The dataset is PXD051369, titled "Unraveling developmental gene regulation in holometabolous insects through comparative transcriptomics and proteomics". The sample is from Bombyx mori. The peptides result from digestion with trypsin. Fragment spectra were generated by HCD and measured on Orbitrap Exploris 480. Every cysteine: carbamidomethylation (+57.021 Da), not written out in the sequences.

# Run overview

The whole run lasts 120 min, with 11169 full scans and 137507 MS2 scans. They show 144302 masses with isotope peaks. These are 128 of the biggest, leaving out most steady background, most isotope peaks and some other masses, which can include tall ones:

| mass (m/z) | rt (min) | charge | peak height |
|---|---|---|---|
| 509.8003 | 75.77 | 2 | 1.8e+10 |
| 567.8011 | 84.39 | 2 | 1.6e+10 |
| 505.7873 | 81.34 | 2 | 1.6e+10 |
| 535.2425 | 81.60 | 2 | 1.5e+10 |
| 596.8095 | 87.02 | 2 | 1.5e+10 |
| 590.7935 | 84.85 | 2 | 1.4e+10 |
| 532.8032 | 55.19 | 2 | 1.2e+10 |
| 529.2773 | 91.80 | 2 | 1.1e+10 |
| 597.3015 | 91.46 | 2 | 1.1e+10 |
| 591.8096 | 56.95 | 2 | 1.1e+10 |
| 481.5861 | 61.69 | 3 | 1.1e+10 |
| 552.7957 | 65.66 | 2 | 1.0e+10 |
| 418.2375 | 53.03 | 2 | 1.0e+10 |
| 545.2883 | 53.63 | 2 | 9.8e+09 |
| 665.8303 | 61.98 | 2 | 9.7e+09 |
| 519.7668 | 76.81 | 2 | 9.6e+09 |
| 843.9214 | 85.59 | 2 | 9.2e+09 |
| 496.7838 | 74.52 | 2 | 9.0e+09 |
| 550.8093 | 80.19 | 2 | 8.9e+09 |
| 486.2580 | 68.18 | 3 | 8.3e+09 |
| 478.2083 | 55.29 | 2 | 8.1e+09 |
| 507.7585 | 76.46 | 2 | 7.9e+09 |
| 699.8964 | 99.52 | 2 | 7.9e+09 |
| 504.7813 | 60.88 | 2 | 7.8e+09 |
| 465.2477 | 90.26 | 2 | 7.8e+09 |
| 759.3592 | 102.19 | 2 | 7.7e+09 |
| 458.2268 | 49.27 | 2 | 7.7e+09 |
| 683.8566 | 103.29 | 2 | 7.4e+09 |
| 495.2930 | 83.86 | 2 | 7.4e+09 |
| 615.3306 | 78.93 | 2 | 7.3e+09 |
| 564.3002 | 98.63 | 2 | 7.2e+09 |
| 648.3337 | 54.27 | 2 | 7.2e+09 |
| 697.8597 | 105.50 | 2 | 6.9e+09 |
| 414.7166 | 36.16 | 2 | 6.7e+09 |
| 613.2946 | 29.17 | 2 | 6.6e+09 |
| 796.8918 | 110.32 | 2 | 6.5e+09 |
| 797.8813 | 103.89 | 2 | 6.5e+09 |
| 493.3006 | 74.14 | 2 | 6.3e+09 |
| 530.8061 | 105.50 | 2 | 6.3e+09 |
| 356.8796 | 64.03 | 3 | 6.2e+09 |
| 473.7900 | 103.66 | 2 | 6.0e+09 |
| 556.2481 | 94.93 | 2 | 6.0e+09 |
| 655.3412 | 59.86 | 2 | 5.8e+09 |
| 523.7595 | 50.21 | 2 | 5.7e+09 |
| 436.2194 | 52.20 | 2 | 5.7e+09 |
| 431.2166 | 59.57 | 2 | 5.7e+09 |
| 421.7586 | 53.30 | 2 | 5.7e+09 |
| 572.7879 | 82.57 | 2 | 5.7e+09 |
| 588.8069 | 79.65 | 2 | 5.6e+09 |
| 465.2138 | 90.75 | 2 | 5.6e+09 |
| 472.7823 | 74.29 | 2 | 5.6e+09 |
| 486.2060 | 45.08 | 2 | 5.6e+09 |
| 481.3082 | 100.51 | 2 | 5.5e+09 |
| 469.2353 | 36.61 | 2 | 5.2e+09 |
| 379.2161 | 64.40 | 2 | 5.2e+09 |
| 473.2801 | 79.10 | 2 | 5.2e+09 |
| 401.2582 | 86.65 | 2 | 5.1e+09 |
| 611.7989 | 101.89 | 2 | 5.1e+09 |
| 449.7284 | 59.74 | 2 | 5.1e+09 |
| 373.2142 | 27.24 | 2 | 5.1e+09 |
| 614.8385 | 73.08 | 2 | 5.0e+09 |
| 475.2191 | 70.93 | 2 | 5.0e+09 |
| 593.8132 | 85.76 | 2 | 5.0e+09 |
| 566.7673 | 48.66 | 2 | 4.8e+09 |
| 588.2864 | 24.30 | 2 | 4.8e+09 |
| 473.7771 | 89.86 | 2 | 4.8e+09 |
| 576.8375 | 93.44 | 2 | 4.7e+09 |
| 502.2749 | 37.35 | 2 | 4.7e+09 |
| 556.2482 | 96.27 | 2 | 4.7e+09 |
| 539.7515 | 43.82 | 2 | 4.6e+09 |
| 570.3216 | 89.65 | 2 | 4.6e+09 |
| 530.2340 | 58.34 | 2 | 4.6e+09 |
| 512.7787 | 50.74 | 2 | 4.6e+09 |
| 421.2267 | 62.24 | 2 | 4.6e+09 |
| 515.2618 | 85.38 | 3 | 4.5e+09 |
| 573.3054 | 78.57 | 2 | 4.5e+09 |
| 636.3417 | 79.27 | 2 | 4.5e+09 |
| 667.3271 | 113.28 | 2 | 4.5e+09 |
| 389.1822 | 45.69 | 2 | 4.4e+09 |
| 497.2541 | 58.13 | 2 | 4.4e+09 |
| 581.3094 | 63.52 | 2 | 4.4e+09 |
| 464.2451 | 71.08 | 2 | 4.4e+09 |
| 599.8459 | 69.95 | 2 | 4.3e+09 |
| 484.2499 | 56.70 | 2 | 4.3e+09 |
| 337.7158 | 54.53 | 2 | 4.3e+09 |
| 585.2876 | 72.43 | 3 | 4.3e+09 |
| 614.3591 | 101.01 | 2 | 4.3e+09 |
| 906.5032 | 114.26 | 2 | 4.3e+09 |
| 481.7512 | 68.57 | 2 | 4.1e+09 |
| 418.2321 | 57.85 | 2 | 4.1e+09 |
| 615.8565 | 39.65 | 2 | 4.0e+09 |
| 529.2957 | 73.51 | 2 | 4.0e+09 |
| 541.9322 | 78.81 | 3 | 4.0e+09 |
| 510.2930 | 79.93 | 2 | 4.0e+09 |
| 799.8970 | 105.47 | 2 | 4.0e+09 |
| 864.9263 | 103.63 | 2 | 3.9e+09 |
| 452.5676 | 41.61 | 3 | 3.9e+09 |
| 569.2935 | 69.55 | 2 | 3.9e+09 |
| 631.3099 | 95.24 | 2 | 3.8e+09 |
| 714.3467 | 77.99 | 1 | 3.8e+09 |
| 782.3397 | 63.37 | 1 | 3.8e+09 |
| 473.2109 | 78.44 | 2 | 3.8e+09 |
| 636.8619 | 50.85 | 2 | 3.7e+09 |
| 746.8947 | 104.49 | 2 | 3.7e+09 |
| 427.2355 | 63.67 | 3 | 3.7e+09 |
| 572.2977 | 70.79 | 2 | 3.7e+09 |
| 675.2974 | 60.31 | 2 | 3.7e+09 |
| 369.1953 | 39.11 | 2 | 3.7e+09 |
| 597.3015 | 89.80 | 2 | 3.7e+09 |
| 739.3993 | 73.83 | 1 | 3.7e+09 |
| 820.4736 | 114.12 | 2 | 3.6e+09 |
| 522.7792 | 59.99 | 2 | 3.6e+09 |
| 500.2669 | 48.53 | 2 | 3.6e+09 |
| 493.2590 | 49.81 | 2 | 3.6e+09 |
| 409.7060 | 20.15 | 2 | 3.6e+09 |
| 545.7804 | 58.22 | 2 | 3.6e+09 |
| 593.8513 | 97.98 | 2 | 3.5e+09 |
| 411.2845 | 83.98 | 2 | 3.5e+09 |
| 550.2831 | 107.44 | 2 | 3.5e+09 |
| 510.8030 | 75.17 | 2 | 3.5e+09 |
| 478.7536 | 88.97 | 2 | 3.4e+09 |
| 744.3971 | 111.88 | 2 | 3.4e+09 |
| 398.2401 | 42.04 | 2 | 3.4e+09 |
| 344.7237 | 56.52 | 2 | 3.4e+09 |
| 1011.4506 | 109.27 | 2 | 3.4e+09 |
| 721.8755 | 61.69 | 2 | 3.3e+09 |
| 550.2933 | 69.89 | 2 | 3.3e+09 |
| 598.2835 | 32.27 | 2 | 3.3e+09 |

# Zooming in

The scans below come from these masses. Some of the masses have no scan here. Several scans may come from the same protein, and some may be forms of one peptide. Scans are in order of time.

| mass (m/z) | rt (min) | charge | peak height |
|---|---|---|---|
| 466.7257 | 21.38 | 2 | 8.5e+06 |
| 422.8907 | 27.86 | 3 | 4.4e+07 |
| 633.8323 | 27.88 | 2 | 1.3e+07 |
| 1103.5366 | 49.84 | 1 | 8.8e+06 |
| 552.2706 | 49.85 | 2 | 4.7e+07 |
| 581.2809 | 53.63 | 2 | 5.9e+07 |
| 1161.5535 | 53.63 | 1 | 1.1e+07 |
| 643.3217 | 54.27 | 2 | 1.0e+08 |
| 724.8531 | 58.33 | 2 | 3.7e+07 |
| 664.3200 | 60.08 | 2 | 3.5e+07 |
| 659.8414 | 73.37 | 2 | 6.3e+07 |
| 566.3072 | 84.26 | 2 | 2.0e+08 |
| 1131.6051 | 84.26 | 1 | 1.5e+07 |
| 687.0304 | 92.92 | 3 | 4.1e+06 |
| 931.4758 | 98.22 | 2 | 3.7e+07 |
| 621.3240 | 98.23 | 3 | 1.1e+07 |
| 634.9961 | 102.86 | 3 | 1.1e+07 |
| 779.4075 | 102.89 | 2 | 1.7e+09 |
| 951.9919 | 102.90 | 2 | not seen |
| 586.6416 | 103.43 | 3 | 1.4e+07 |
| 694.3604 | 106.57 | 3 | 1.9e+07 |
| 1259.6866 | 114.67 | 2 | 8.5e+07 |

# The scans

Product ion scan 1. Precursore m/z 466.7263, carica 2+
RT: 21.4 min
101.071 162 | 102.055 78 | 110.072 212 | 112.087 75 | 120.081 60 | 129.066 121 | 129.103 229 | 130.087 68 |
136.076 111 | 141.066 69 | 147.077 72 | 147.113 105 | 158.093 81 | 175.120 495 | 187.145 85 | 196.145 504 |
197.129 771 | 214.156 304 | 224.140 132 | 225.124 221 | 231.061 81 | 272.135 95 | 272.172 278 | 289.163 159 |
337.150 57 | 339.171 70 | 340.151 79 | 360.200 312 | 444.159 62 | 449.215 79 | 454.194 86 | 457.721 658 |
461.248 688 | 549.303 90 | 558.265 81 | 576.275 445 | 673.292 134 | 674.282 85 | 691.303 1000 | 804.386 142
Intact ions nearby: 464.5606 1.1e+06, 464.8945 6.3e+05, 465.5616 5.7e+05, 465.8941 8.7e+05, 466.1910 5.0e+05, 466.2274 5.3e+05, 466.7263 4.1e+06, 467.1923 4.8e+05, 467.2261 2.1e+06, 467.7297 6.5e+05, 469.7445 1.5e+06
Marked peaks: 101.07 is a1; 112.09 is imm(R-NH3); 158.09 is y1-NH3; 175.12 is y1; 214.16 is a2; 224.14 is b2-H2O; 225.12 is b2-NH3; 231.06 is DD internal; 272.14 is y2-NH3; 289.16 is y2; 337.15 is y6-H2O^2+; 339.17 is b3-H2O; 340.15 is b3-NH3; 360.20 is y3; 454.19 is b4-H2O; 457.72 is prec-H2O^2+; 461.25 is y4; 558.27 is y5-H2O; 576.28 is y5; 673.29 is y6-H2O; 674.28 is y6-NH3; 691.30 is y6; 804.39 is y7
Proposed peptide: QLDDTANR
Posterior probability: 99%
From: Spectrin alpha chain (A0A8R2C711)

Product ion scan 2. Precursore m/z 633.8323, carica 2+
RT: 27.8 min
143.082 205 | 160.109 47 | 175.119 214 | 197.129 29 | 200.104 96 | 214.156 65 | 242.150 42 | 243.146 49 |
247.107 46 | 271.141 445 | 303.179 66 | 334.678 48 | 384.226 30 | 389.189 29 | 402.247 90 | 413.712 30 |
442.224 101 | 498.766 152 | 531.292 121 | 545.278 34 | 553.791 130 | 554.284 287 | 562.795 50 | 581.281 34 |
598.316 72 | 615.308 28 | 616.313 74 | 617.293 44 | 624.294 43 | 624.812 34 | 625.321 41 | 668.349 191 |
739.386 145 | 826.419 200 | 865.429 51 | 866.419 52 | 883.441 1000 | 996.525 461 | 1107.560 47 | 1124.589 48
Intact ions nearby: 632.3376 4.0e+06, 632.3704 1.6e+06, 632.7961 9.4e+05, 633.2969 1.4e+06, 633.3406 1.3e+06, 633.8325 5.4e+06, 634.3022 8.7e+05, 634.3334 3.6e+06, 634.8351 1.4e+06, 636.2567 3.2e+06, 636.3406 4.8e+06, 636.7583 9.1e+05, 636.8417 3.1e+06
Marked peaks: 143.08 is b2; 175.12 is y1; 200.10 is AQ internal; 214.16 is QL-CO internal; 242.15 is QL internal; 243.15 is a3; 271.14 is b3; 303.18 is y2; 384.23 is b4; 402.25 is y3; 413.71 is y7^2+; 442.22 is y8^2+; 498.77 is y9^2+; 531.29 is y4; 553.79 is y10-H2O^2+; 554.28 is y10-NH3^2+; 562.80 is y10^2+; 598.32 is y11^2+; 625.32 is prec-NH3^2+; 668.35 is y5; 739.39 is y6; 826.42 is y7; 866.42 is y8-NH3; 883.44 is y8; 996.53 is y9; 1107.56 is y10-NH3; 1124.59 is y10
Proposed peptide: AAQLGSAHEVQR
Posterior probability: 99%
From: Spectrin alpha chain (A0A8R2C711)

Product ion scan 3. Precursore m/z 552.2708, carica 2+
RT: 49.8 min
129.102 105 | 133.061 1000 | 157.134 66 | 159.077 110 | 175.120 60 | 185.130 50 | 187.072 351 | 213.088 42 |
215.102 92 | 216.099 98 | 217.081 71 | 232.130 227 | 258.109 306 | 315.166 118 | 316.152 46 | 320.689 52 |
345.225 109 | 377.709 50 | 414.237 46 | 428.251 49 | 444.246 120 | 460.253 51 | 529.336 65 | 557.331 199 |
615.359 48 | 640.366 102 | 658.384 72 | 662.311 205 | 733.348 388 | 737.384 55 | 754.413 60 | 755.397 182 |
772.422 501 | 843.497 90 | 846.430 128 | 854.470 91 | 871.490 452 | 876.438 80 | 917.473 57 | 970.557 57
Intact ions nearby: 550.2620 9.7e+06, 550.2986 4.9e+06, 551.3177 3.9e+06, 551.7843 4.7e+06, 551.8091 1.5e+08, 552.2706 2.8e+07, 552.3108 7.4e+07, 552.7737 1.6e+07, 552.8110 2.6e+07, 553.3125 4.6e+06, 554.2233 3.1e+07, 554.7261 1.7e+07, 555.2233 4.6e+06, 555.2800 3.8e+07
Marked peaks: 159.08 is a2; 175.12 is y1; 187.07 is b2; 258.11 is b3; 345.23 is y3; 460.25 is y4; 662.31 is y6; 733.35 is y7; 846.43 is y8; 917.47 is y9
Proposed peptide: DAALASDDLGR
Posterior probability: 99%
From: Spectrin alpha chain (A0A8R2C711)

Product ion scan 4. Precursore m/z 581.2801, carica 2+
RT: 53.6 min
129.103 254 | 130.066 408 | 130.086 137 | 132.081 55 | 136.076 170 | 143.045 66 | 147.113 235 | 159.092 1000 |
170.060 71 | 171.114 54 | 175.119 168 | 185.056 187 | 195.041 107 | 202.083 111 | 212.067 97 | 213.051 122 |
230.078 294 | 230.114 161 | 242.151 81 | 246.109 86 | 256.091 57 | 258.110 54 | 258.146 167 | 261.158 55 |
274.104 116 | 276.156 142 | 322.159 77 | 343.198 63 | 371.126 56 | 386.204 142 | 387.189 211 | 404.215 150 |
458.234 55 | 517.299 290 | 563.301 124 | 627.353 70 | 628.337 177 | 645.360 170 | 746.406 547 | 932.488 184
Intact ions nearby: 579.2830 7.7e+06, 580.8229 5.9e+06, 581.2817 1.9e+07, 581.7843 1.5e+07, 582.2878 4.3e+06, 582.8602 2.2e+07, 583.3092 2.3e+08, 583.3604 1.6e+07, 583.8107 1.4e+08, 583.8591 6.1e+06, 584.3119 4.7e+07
Marked peaks: 129.10 is y1-H2O; 130.09 is y1-NH3; 147.11 is y1; 159.09 is imm(W); 202.08 is a2; 212.07 is b2-H2O; 213.05 is b2-NH3; 230.08 is b2; 230.11 is TQ internal; 242.15 is QL internal; 258.11 is QE internal; 258.15 is y2-H2O; 276.16 is y2; 343.20 is TQL internal; 386.20 is y3-H2O; 387.19 is y3-NH3; 404.22 is y3; 458.23 is y7-NH3^2+; 517.30 is y4; 627.35 is y5-H2O; 628.34 is y5-NH3; 645.36 is y5; 746.41 is y6; 932.49 is y7
Proposed peptide: DNWTQLQEK
Posterior probability: 99%
From: Spectrin alpha chain (A0A8R2C711)

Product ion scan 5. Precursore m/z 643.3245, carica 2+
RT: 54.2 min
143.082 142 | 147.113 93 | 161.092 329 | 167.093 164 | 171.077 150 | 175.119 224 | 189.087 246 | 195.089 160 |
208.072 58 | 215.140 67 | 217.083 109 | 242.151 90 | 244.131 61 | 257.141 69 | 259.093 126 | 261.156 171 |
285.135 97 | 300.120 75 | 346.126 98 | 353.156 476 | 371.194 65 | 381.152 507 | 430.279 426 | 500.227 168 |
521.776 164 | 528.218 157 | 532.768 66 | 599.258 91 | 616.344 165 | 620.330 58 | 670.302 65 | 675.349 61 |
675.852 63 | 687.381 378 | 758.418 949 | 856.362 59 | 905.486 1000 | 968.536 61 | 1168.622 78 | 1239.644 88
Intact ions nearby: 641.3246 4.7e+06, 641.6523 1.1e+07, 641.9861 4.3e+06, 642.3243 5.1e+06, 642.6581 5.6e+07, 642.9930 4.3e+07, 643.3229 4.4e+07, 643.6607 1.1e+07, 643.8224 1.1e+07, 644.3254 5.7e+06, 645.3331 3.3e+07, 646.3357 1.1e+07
Marked peaks: 143.08 is AA internal; 167.09 is GH-CO internal; 175.12 is y1; 195.09 is GH internal; 257.14 is HF-CO internal; 285.14 is HF internal; 353.16 is a4; 371.19 is AADI internal; 381.15 is b4; 430.28 is y4; 500.23 is a5; 521.78 is y10^2+; 528.22 is b5; 599.26 is b6; 616.34 is y6; 670.30 is b7; 687.38 is y7; 758.42 is y8; 856.36 is b9; 905.49 is y9
Proposed peptide: DAGHFAAADIAAR
Posterior probability: 90%
From: Spectrin alpha chain (A0A8R2C711)

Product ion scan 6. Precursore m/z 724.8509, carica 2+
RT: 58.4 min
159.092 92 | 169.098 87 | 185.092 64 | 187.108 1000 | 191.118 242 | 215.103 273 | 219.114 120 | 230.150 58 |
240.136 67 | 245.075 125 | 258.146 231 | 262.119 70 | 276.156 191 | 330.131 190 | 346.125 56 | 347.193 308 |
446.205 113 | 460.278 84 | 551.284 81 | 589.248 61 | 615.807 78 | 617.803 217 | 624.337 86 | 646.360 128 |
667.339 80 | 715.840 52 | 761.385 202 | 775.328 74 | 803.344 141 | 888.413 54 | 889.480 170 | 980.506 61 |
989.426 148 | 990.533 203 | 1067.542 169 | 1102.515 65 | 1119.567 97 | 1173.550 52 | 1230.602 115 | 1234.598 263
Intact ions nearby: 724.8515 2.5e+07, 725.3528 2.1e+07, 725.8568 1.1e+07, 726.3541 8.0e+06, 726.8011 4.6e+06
Marked peaks: 159.09 is imm(W); 187.11 is a2; 215.10 is b2; 230.15 is TK internal; 258.15 is y2-H2O; 276.16 is y2; 330.13 is b3; 346.13 is DET internal; 347.19 is y3; 460.28 is y4; 551.28 is y9-H2O^2+; 617.80 is y10^2+; 646.36 is y5; 667.34 is y11^2+; 715.84 is prec-H2O^2+; 761.39 is y6; 803.34 is b7; 889.48 is y7; 989.43 is b8; 990.53 is y8; 1102.52 is b9; 1119.57 is y9; 1173.55 is b10; 1234.60 is y10
Proposed peptide: DVDETKDWIAEK
Posterior probability: 99%
From: Spectrin alpha chain (A0A8R2C711)
Further peaks fit a co-eluting peptide: AFYSDQLGKYEK, charge 2, m/z 724.86; its peaks: 219.11 is b2; 624.34 is y5; 980.51 is y8; 1067.54 is y9; 1230.60 is y10

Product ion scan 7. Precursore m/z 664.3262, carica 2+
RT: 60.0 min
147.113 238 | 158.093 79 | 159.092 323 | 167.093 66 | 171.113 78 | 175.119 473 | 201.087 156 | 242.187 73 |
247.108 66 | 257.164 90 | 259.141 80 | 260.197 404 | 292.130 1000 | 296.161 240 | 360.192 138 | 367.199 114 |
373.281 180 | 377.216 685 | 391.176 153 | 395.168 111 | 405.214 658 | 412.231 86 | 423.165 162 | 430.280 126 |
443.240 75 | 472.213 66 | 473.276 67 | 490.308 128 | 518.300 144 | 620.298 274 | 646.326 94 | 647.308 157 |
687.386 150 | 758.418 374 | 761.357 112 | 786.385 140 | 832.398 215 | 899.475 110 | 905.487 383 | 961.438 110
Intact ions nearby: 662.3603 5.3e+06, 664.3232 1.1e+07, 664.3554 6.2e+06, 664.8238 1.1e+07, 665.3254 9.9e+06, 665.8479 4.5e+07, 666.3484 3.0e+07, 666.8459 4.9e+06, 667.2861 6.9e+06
Marked peaks: 158.09 is y1-NH3; 175.12 is y1; 201.09 is a2; 395.17 is a4; 423.17 is b4; 430.28 is y4; 687.39 is y7; 758.42 is y8; 905.49 is y9
Proposed peptide: (+42.01)-DAGHFAAADIAAR
Posterior probability: 25%
From: Spectrin alpha chain (A0A8R2C711), if the peptide is right

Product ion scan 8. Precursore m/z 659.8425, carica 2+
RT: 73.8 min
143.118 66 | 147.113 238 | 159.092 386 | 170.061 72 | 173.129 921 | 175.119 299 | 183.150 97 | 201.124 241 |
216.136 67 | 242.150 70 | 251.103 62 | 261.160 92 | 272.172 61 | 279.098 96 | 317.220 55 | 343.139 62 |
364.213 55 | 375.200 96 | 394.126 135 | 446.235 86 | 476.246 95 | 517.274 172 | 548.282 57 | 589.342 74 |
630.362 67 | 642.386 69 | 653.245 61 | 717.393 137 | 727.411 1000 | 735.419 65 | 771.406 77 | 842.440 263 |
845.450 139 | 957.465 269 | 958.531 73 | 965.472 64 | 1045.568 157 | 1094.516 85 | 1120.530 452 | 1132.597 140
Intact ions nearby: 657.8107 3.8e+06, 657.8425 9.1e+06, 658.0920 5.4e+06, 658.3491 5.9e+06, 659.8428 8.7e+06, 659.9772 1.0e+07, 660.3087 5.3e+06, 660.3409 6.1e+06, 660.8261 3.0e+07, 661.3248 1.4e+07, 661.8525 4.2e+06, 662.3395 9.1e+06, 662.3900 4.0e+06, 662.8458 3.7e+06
Marked peaks: 159.09 is imm(W); 175.12 is y1; 343.14 is b3-H2O; 375.20 is y3; 476.25 is y4; 589.34 is y5; 717.39 is y6; 845.45 is y7; 958.53 is y8; 1045.57 is y9; 1132.60 is y10
Proposed peptide: WSSLQQLTAER
Posterior probability: 99%
From: Spectrin alpha chain (A0A8R2C711)
Further peaks fit a co-eluting peptide: SIYDDPIAAAER, charge 2, m/z 660.82; its peaks: 201.12 is b2; 446.24 is y4; 517.27 is y5; 630.36 is y6; 727.41 is y7; 842.44 is y8; 957.47 is y9; 1120.53 is y10

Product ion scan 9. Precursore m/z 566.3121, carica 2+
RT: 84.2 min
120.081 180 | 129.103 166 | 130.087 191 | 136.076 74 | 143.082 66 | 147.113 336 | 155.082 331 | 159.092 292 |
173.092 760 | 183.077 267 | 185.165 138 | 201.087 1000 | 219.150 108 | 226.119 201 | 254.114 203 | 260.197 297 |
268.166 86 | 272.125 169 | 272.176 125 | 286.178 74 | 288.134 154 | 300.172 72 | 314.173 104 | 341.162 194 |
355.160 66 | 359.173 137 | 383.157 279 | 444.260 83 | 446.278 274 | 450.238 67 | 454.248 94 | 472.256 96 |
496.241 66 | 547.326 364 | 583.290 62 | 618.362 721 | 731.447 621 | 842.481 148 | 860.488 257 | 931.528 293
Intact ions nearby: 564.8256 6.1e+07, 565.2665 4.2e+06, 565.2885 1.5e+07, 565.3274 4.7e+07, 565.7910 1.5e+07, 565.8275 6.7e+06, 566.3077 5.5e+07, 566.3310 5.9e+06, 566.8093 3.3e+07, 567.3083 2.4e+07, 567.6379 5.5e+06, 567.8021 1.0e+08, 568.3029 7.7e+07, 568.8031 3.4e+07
Marked peaks: 129.10 is y1-H2O; 130.09 is y1-NH3; 143.08 is AA internal; 147.11 is y1; 159.09 is imm(W); 173.09 is a2; 183.08 is b2-H2O; 201.09 is b2; 254.11 is b3-H2O; 260.20 is y2; 268.17 is LAT-H2O internal; 272.13 is b3; 272.18 is WI-CO internal; 286.18 is LAT internal; 288.13 is TW internal; 300.17 is WI internal; 314.17 is AEL internal; 341.16 is ATW-H2O internal; 359.17 is ATW internal; 383.16 is b4-H2O; 446.28 is y3; 472.26 is LATW internal; 496.24 is b5-H2O; 547.33 is y4; 618.36 is y5; 731.45 is y6; 842.48 is y7-H2O; 860.49 is y7; 931.53 is y8
Proposed peptide: EAAELATWIK
Posterior probability: 90%
From: Spectrin alpha chain (A0A8R2C711)

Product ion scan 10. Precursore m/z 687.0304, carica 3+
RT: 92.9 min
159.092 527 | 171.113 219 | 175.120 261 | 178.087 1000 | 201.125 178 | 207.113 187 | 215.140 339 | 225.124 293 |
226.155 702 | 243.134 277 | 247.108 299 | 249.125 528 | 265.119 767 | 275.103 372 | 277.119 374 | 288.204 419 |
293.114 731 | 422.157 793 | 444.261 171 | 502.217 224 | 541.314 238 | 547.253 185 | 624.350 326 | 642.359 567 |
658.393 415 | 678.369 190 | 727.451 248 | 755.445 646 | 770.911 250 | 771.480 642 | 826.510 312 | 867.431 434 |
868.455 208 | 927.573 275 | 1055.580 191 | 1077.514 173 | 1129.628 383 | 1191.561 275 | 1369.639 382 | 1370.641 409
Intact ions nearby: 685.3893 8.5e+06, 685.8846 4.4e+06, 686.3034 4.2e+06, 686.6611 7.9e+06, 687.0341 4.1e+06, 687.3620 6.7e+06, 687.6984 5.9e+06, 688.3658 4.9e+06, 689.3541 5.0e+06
Marked peaks: 159.09 is imm(W); 541.31 is b5; 624.35 is b6-H2O; 642.36 is b6; 727.45 is a7; 755.45 is b7; 770.91 is b14^2+; 1077.51 is y8; 1191.56 is y9
Proposed peptide: RGDVLTLLNSNNKDWWK
Posterior probability: 90%
From: Spectrin alpha chain (A0A8R2C711)

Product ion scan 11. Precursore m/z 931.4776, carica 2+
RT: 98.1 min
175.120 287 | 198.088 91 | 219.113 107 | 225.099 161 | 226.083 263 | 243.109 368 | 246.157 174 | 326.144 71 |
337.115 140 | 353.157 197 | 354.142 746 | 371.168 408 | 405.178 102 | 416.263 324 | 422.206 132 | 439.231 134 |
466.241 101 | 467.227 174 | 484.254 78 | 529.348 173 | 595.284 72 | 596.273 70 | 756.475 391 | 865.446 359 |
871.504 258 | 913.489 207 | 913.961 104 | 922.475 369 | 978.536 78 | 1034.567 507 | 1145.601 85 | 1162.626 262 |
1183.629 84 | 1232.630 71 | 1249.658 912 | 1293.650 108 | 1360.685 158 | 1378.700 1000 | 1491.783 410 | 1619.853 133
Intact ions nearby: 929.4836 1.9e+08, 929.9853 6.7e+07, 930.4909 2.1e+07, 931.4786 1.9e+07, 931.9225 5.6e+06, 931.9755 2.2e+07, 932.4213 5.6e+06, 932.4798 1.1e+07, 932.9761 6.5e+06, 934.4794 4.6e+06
Marked peaks: 175.12 is y1; 225.10 is b2-H2O; 226.08 is b2-NH3; 243.11 is b2; 246.16 is y2; 353.16 is b3-H2O; 354.14 is b3-NH3; 371.17 is b3; 416.26 is y4; 466.24 is b4-H2O; 467.23 is b4-NH3; 484.25 is b4; 529.35 is y5; 595.28 is b5-H2O; 596.27 is b5-NH3; 756.48 is y7; 871.50 is y8; 922.48 is prec-H2O^2+; 1034.57 is y9; 1145.60 is y10-NH3; 1162.63 is y10; 1232.63 is y11-NH3; 1249.66 is y11; 1360.69 is y12-H2O; 1378.70 is y12; 1491.78 is y13; 1619.85 is y14
Proposed peptide: QNQIESQYDNLLGLAR
Posterior probability: 99%
From: Spectrin alpha chain (A0A8R2C711)

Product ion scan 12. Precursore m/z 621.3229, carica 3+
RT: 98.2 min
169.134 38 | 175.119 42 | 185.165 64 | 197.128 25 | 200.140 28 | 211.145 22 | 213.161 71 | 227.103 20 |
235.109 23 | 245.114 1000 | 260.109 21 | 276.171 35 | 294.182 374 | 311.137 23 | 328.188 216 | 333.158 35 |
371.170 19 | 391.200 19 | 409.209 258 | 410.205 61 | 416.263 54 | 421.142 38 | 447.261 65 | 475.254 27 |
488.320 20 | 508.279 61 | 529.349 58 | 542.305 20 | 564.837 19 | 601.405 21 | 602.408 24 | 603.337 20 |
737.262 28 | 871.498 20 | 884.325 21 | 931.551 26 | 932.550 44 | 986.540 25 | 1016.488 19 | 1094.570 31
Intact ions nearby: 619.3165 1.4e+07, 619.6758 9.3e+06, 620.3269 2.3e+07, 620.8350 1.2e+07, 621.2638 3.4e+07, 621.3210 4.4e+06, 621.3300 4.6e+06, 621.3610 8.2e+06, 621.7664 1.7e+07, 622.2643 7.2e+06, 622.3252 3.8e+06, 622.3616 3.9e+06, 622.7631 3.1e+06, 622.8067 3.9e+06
Same neutral mass as scan 11, at another charge and at about the same time. Recurring here: that scan's b3, y1, y4, y5 and y8.
Marked peaks: 175.12 is y1; 371.17 is b3; 416.26 is y4; 529.35 is y5; 871.50 is y8
Proposed peptide: QNQIESQYDNLLGLAR
Posterior probability: 90%
From: Spectrin alpha chain (A0A8R2C711)

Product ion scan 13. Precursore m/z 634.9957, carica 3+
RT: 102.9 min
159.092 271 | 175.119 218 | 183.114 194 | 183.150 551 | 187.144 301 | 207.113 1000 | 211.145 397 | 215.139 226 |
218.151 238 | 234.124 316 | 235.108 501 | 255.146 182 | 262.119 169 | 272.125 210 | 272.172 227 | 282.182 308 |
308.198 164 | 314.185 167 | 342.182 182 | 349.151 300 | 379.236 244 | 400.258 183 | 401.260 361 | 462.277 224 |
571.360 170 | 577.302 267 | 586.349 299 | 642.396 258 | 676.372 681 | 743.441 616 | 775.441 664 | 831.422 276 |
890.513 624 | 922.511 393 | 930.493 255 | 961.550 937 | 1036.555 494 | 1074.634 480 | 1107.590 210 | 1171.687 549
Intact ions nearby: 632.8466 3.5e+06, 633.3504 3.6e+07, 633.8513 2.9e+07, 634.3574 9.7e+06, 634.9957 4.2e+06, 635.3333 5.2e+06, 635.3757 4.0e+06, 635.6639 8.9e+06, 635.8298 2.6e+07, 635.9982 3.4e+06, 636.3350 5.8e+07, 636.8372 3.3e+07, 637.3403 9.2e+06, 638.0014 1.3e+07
Marked peaks: 159.09 is imm(W); 272.13 is b3
Proposed peptide: GDVLTLLNSNNKDWWK
Posterior probability: 60%
From: Spectrin alpha chain (A0A8R2C711), if the peptide is right

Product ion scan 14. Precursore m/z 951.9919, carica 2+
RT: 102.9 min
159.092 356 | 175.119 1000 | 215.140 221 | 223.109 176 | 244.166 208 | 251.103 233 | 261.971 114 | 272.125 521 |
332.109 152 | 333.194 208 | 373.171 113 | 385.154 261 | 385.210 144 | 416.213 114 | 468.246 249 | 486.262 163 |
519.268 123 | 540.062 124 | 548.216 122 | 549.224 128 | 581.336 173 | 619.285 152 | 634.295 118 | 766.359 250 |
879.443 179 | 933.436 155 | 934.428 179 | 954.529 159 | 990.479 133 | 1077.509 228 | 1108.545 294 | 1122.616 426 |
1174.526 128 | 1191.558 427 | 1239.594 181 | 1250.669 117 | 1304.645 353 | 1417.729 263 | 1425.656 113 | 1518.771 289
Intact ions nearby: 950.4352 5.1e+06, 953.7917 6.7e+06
Relative to scan 10, this peptide measures about 156.10 Da lighter. Shared peaks include that scan's y8 and y9. Moved by the same mass: that scan's b5 to 385.21 (b4 here), b6 to 486.26 (b5 here).
Marked peaks: 159.09 is imm(W); 215.14 is LT internal; 272.13 is b3; 333.19 is y2; 385.21 is b4; 468.25 is b5-H2O; 486.26 is b5; 519.27 is y3; 581.34 is b6-H2O; 634.30 is y4; 990.48 is y7; 1077.51 is y8; 1174.53 is y9-NH3; 1191.56 is y9; 1304.65 is y10; 1417.73 is y11; 1518.77 is y12
Proposed peptide: GDVLTLLNSNNKDWWK
Posterior probability: 99%
From: Spectrin alpha chain (A0A8R2C711)

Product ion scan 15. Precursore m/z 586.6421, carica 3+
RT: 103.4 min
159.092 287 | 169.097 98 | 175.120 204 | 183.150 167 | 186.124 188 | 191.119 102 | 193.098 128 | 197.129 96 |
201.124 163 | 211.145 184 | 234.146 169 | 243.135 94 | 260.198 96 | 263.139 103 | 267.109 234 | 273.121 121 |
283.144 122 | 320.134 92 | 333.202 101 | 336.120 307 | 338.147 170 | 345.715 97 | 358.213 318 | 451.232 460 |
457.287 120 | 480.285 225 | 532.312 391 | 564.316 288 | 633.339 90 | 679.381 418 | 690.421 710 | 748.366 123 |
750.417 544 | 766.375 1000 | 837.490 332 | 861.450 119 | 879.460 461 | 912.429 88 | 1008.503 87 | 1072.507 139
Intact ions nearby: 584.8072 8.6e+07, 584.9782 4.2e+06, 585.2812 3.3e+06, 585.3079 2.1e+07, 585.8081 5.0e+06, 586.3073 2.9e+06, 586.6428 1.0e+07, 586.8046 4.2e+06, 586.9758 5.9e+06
Marked peaks: 201.12 is LS internal; 243.14 is LE internal; 260.20 is y2; 267.11 is b2; 273.12 is GNT internal; 320.13 is b3-H2O; 338.15 is b3; 451.23 is b4; 532.31 is y5; 564.32 is b5; 633.34 is b6-H2O; 679.38 is y6; 748.37 is b7-H2O; 750.42 is y7; 766.38 is b7; 861.45 is b8-H2O; 879.46 is b8; 1008.50 is b9
Proposed peptide: HEALLSDLEAFGNTIK
Posterior probability: 99%
From: Spectrin alpha chain (A0A8R2C711)
Further peaks fit a co-eluting peptide: DGYFPIFVSK, charge 2, m/z 586.80; its peaks: 234.15 is y2; 336.12 is b3; 480.29 is y4; 690.42 is y6; 837.49 is y7

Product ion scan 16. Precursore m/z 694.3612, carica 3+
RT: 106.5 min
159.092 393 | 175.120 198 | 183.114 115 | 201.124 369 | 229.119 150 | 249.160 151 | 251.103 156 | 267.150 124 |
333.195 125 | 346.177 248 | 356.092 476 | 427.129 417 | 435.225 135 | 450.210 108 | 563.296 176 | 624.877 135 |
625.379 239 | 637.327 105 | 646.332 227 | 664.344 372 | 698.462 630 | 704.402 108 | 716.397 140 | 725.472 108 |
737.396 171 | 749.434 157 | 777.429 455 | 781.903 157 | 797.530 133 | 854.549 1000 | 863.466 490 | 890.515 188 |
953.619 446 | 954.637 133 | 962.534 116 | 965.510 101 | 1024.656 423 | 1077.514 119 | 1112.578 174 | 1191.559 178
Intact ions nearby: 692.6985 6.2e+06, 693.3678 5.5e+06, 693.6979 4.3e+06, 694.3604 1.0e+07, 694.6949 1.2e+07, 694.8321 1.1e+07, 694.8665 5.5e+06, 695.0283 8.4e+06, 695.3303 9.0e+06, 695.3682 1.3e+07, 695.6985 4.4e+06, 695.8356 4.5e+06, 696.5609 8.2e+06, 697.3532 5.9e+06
Against scan 10, the neutral mass is about 21.99 Da heavier. Shared peaks include that scan's y8 and y9. Moved by the same mass, divided by the ion's charge: that scan's b5 to 563.30, b6 to 664.34, b7 to 777.43, b14^2+ to 781.90.
Marked peaks: 159.09 is imm(W); 333.20 is y2; 450.21 is b4; 563.30 is b5; 646.33 is b6-H2O; 664.34 is b6; 749.43 is a7; 777.43 is b7; 781.90 is b14^2+; 890.52 is b8; 1077.51 is y8; 1191.56 is y9
Proposed peptide: RGDVLTLLNSNNKDWWK with a sodium ion in place of a proton (+21.982 Da); the site is not settled
Posterior probability: 90%
From: Spectrin alpha chain (A0A8R2C711)

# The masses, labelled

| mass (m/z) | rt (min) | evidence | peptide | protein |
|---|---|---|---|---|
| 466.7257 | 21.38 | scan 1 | QLDDTANR | Spectrin alpha chain (A0A8R2C711) |
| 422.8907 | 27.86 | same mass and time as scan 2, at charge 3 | AAQLGSAHEVQR | Spectrin alpha chain (A0A8R2C711) |
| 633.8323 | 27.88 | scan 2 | AAQLGSAHEVQR | Spectrin alpha chain (A0A8R2C711) |
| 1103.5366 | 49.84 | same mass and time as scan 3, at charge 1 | DAALASDDLGR | Spectrin alpha chain (A0A8R2C711) |
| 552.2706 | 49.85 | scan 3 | DAALASDDLGR | Spectrin alpha chain (A0A8R2C711) |
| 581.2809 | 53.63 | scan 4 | DNWTQLQEK | Spectrin alpha chain (A0A8R2C711) |
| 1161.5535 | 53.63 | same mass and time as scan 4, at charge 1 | DNWTQLQEK | Spectrin alpha chain (A0A8R2C711) |
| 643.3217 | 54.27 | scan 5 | DAGHFAAADIAAR | Spectrin alpha chain (A0A8R2C711) |
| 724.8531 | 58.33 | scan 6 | DVDETKDWIAEK | Spectrin alpha chain (A0A8R2C711) |
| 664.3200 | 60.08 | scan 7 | (+42.01)-DAGHFAAADIAAR (only a guess) | Spectrin alpha chain (A0A8R2C711), if the peptide is right |
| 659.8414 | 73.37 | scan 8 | WSSLQQLTAER | Spectrin alpha chain (A0A8R2C711) |
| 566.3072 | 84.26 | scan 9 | EAAELATWIK | Spectrin alpha chain (A0A8R2C711) |
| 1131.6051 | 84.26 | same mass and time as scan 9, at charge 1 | EAAELATWIK | Spectrin alpha chain (A0A8R2C711) |
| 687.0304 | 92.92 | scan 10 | RGDVLTLLNSNNKDWWK | Spectrin alpha chain (A0A8R2C711) |
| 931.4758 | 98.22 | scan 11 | QNQIESQYDNLLGLAR | Spectrin alpha chain (A0A8R2C711) |
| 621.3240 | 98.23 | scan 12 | QNQIESQYDNLLGLAR | Spectrin alpha chain (A0A8R2C711) |
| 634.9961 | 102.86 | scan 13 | GDVLTLLNSNNKDWWK (uncertain) | Spectrin alpha chain (A0A8R2C711), if the peptide is right |
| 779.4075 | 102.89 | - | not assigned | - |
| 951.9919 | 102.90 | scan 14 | GDVLTLLNSNNKDWWK | Spectrin alpha chain (A0A8R2C711) |
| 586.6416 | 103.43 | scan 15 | HEALLSDLEAFGNTIK | Spectrin alpha chain (A0A8R2C711) |
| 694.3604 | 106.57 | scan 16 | RGDVLTLLNSNNKDWWK + a sodium ion in place of a proton (+21.982 Da) (site open) | Spectrin alpha chain (A0A8R2C711) |
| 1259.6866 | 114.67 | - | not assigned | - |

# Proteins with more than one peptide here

- Scans 1, 2, 3, 4, 5, 6, 8, 9, 10, 11, 12, 14, 15 and 16: 12 peptides of Spectrin alpha chain (A0A8R2C711). These scans cover residues 856-868, 874-882, 936-951, 994-1010, 1049-1064, 1082-1091, 1163-1185, 1189-1211 and 1239-1246 of its 2444 residues. Scans 7 and 13 may belong here too.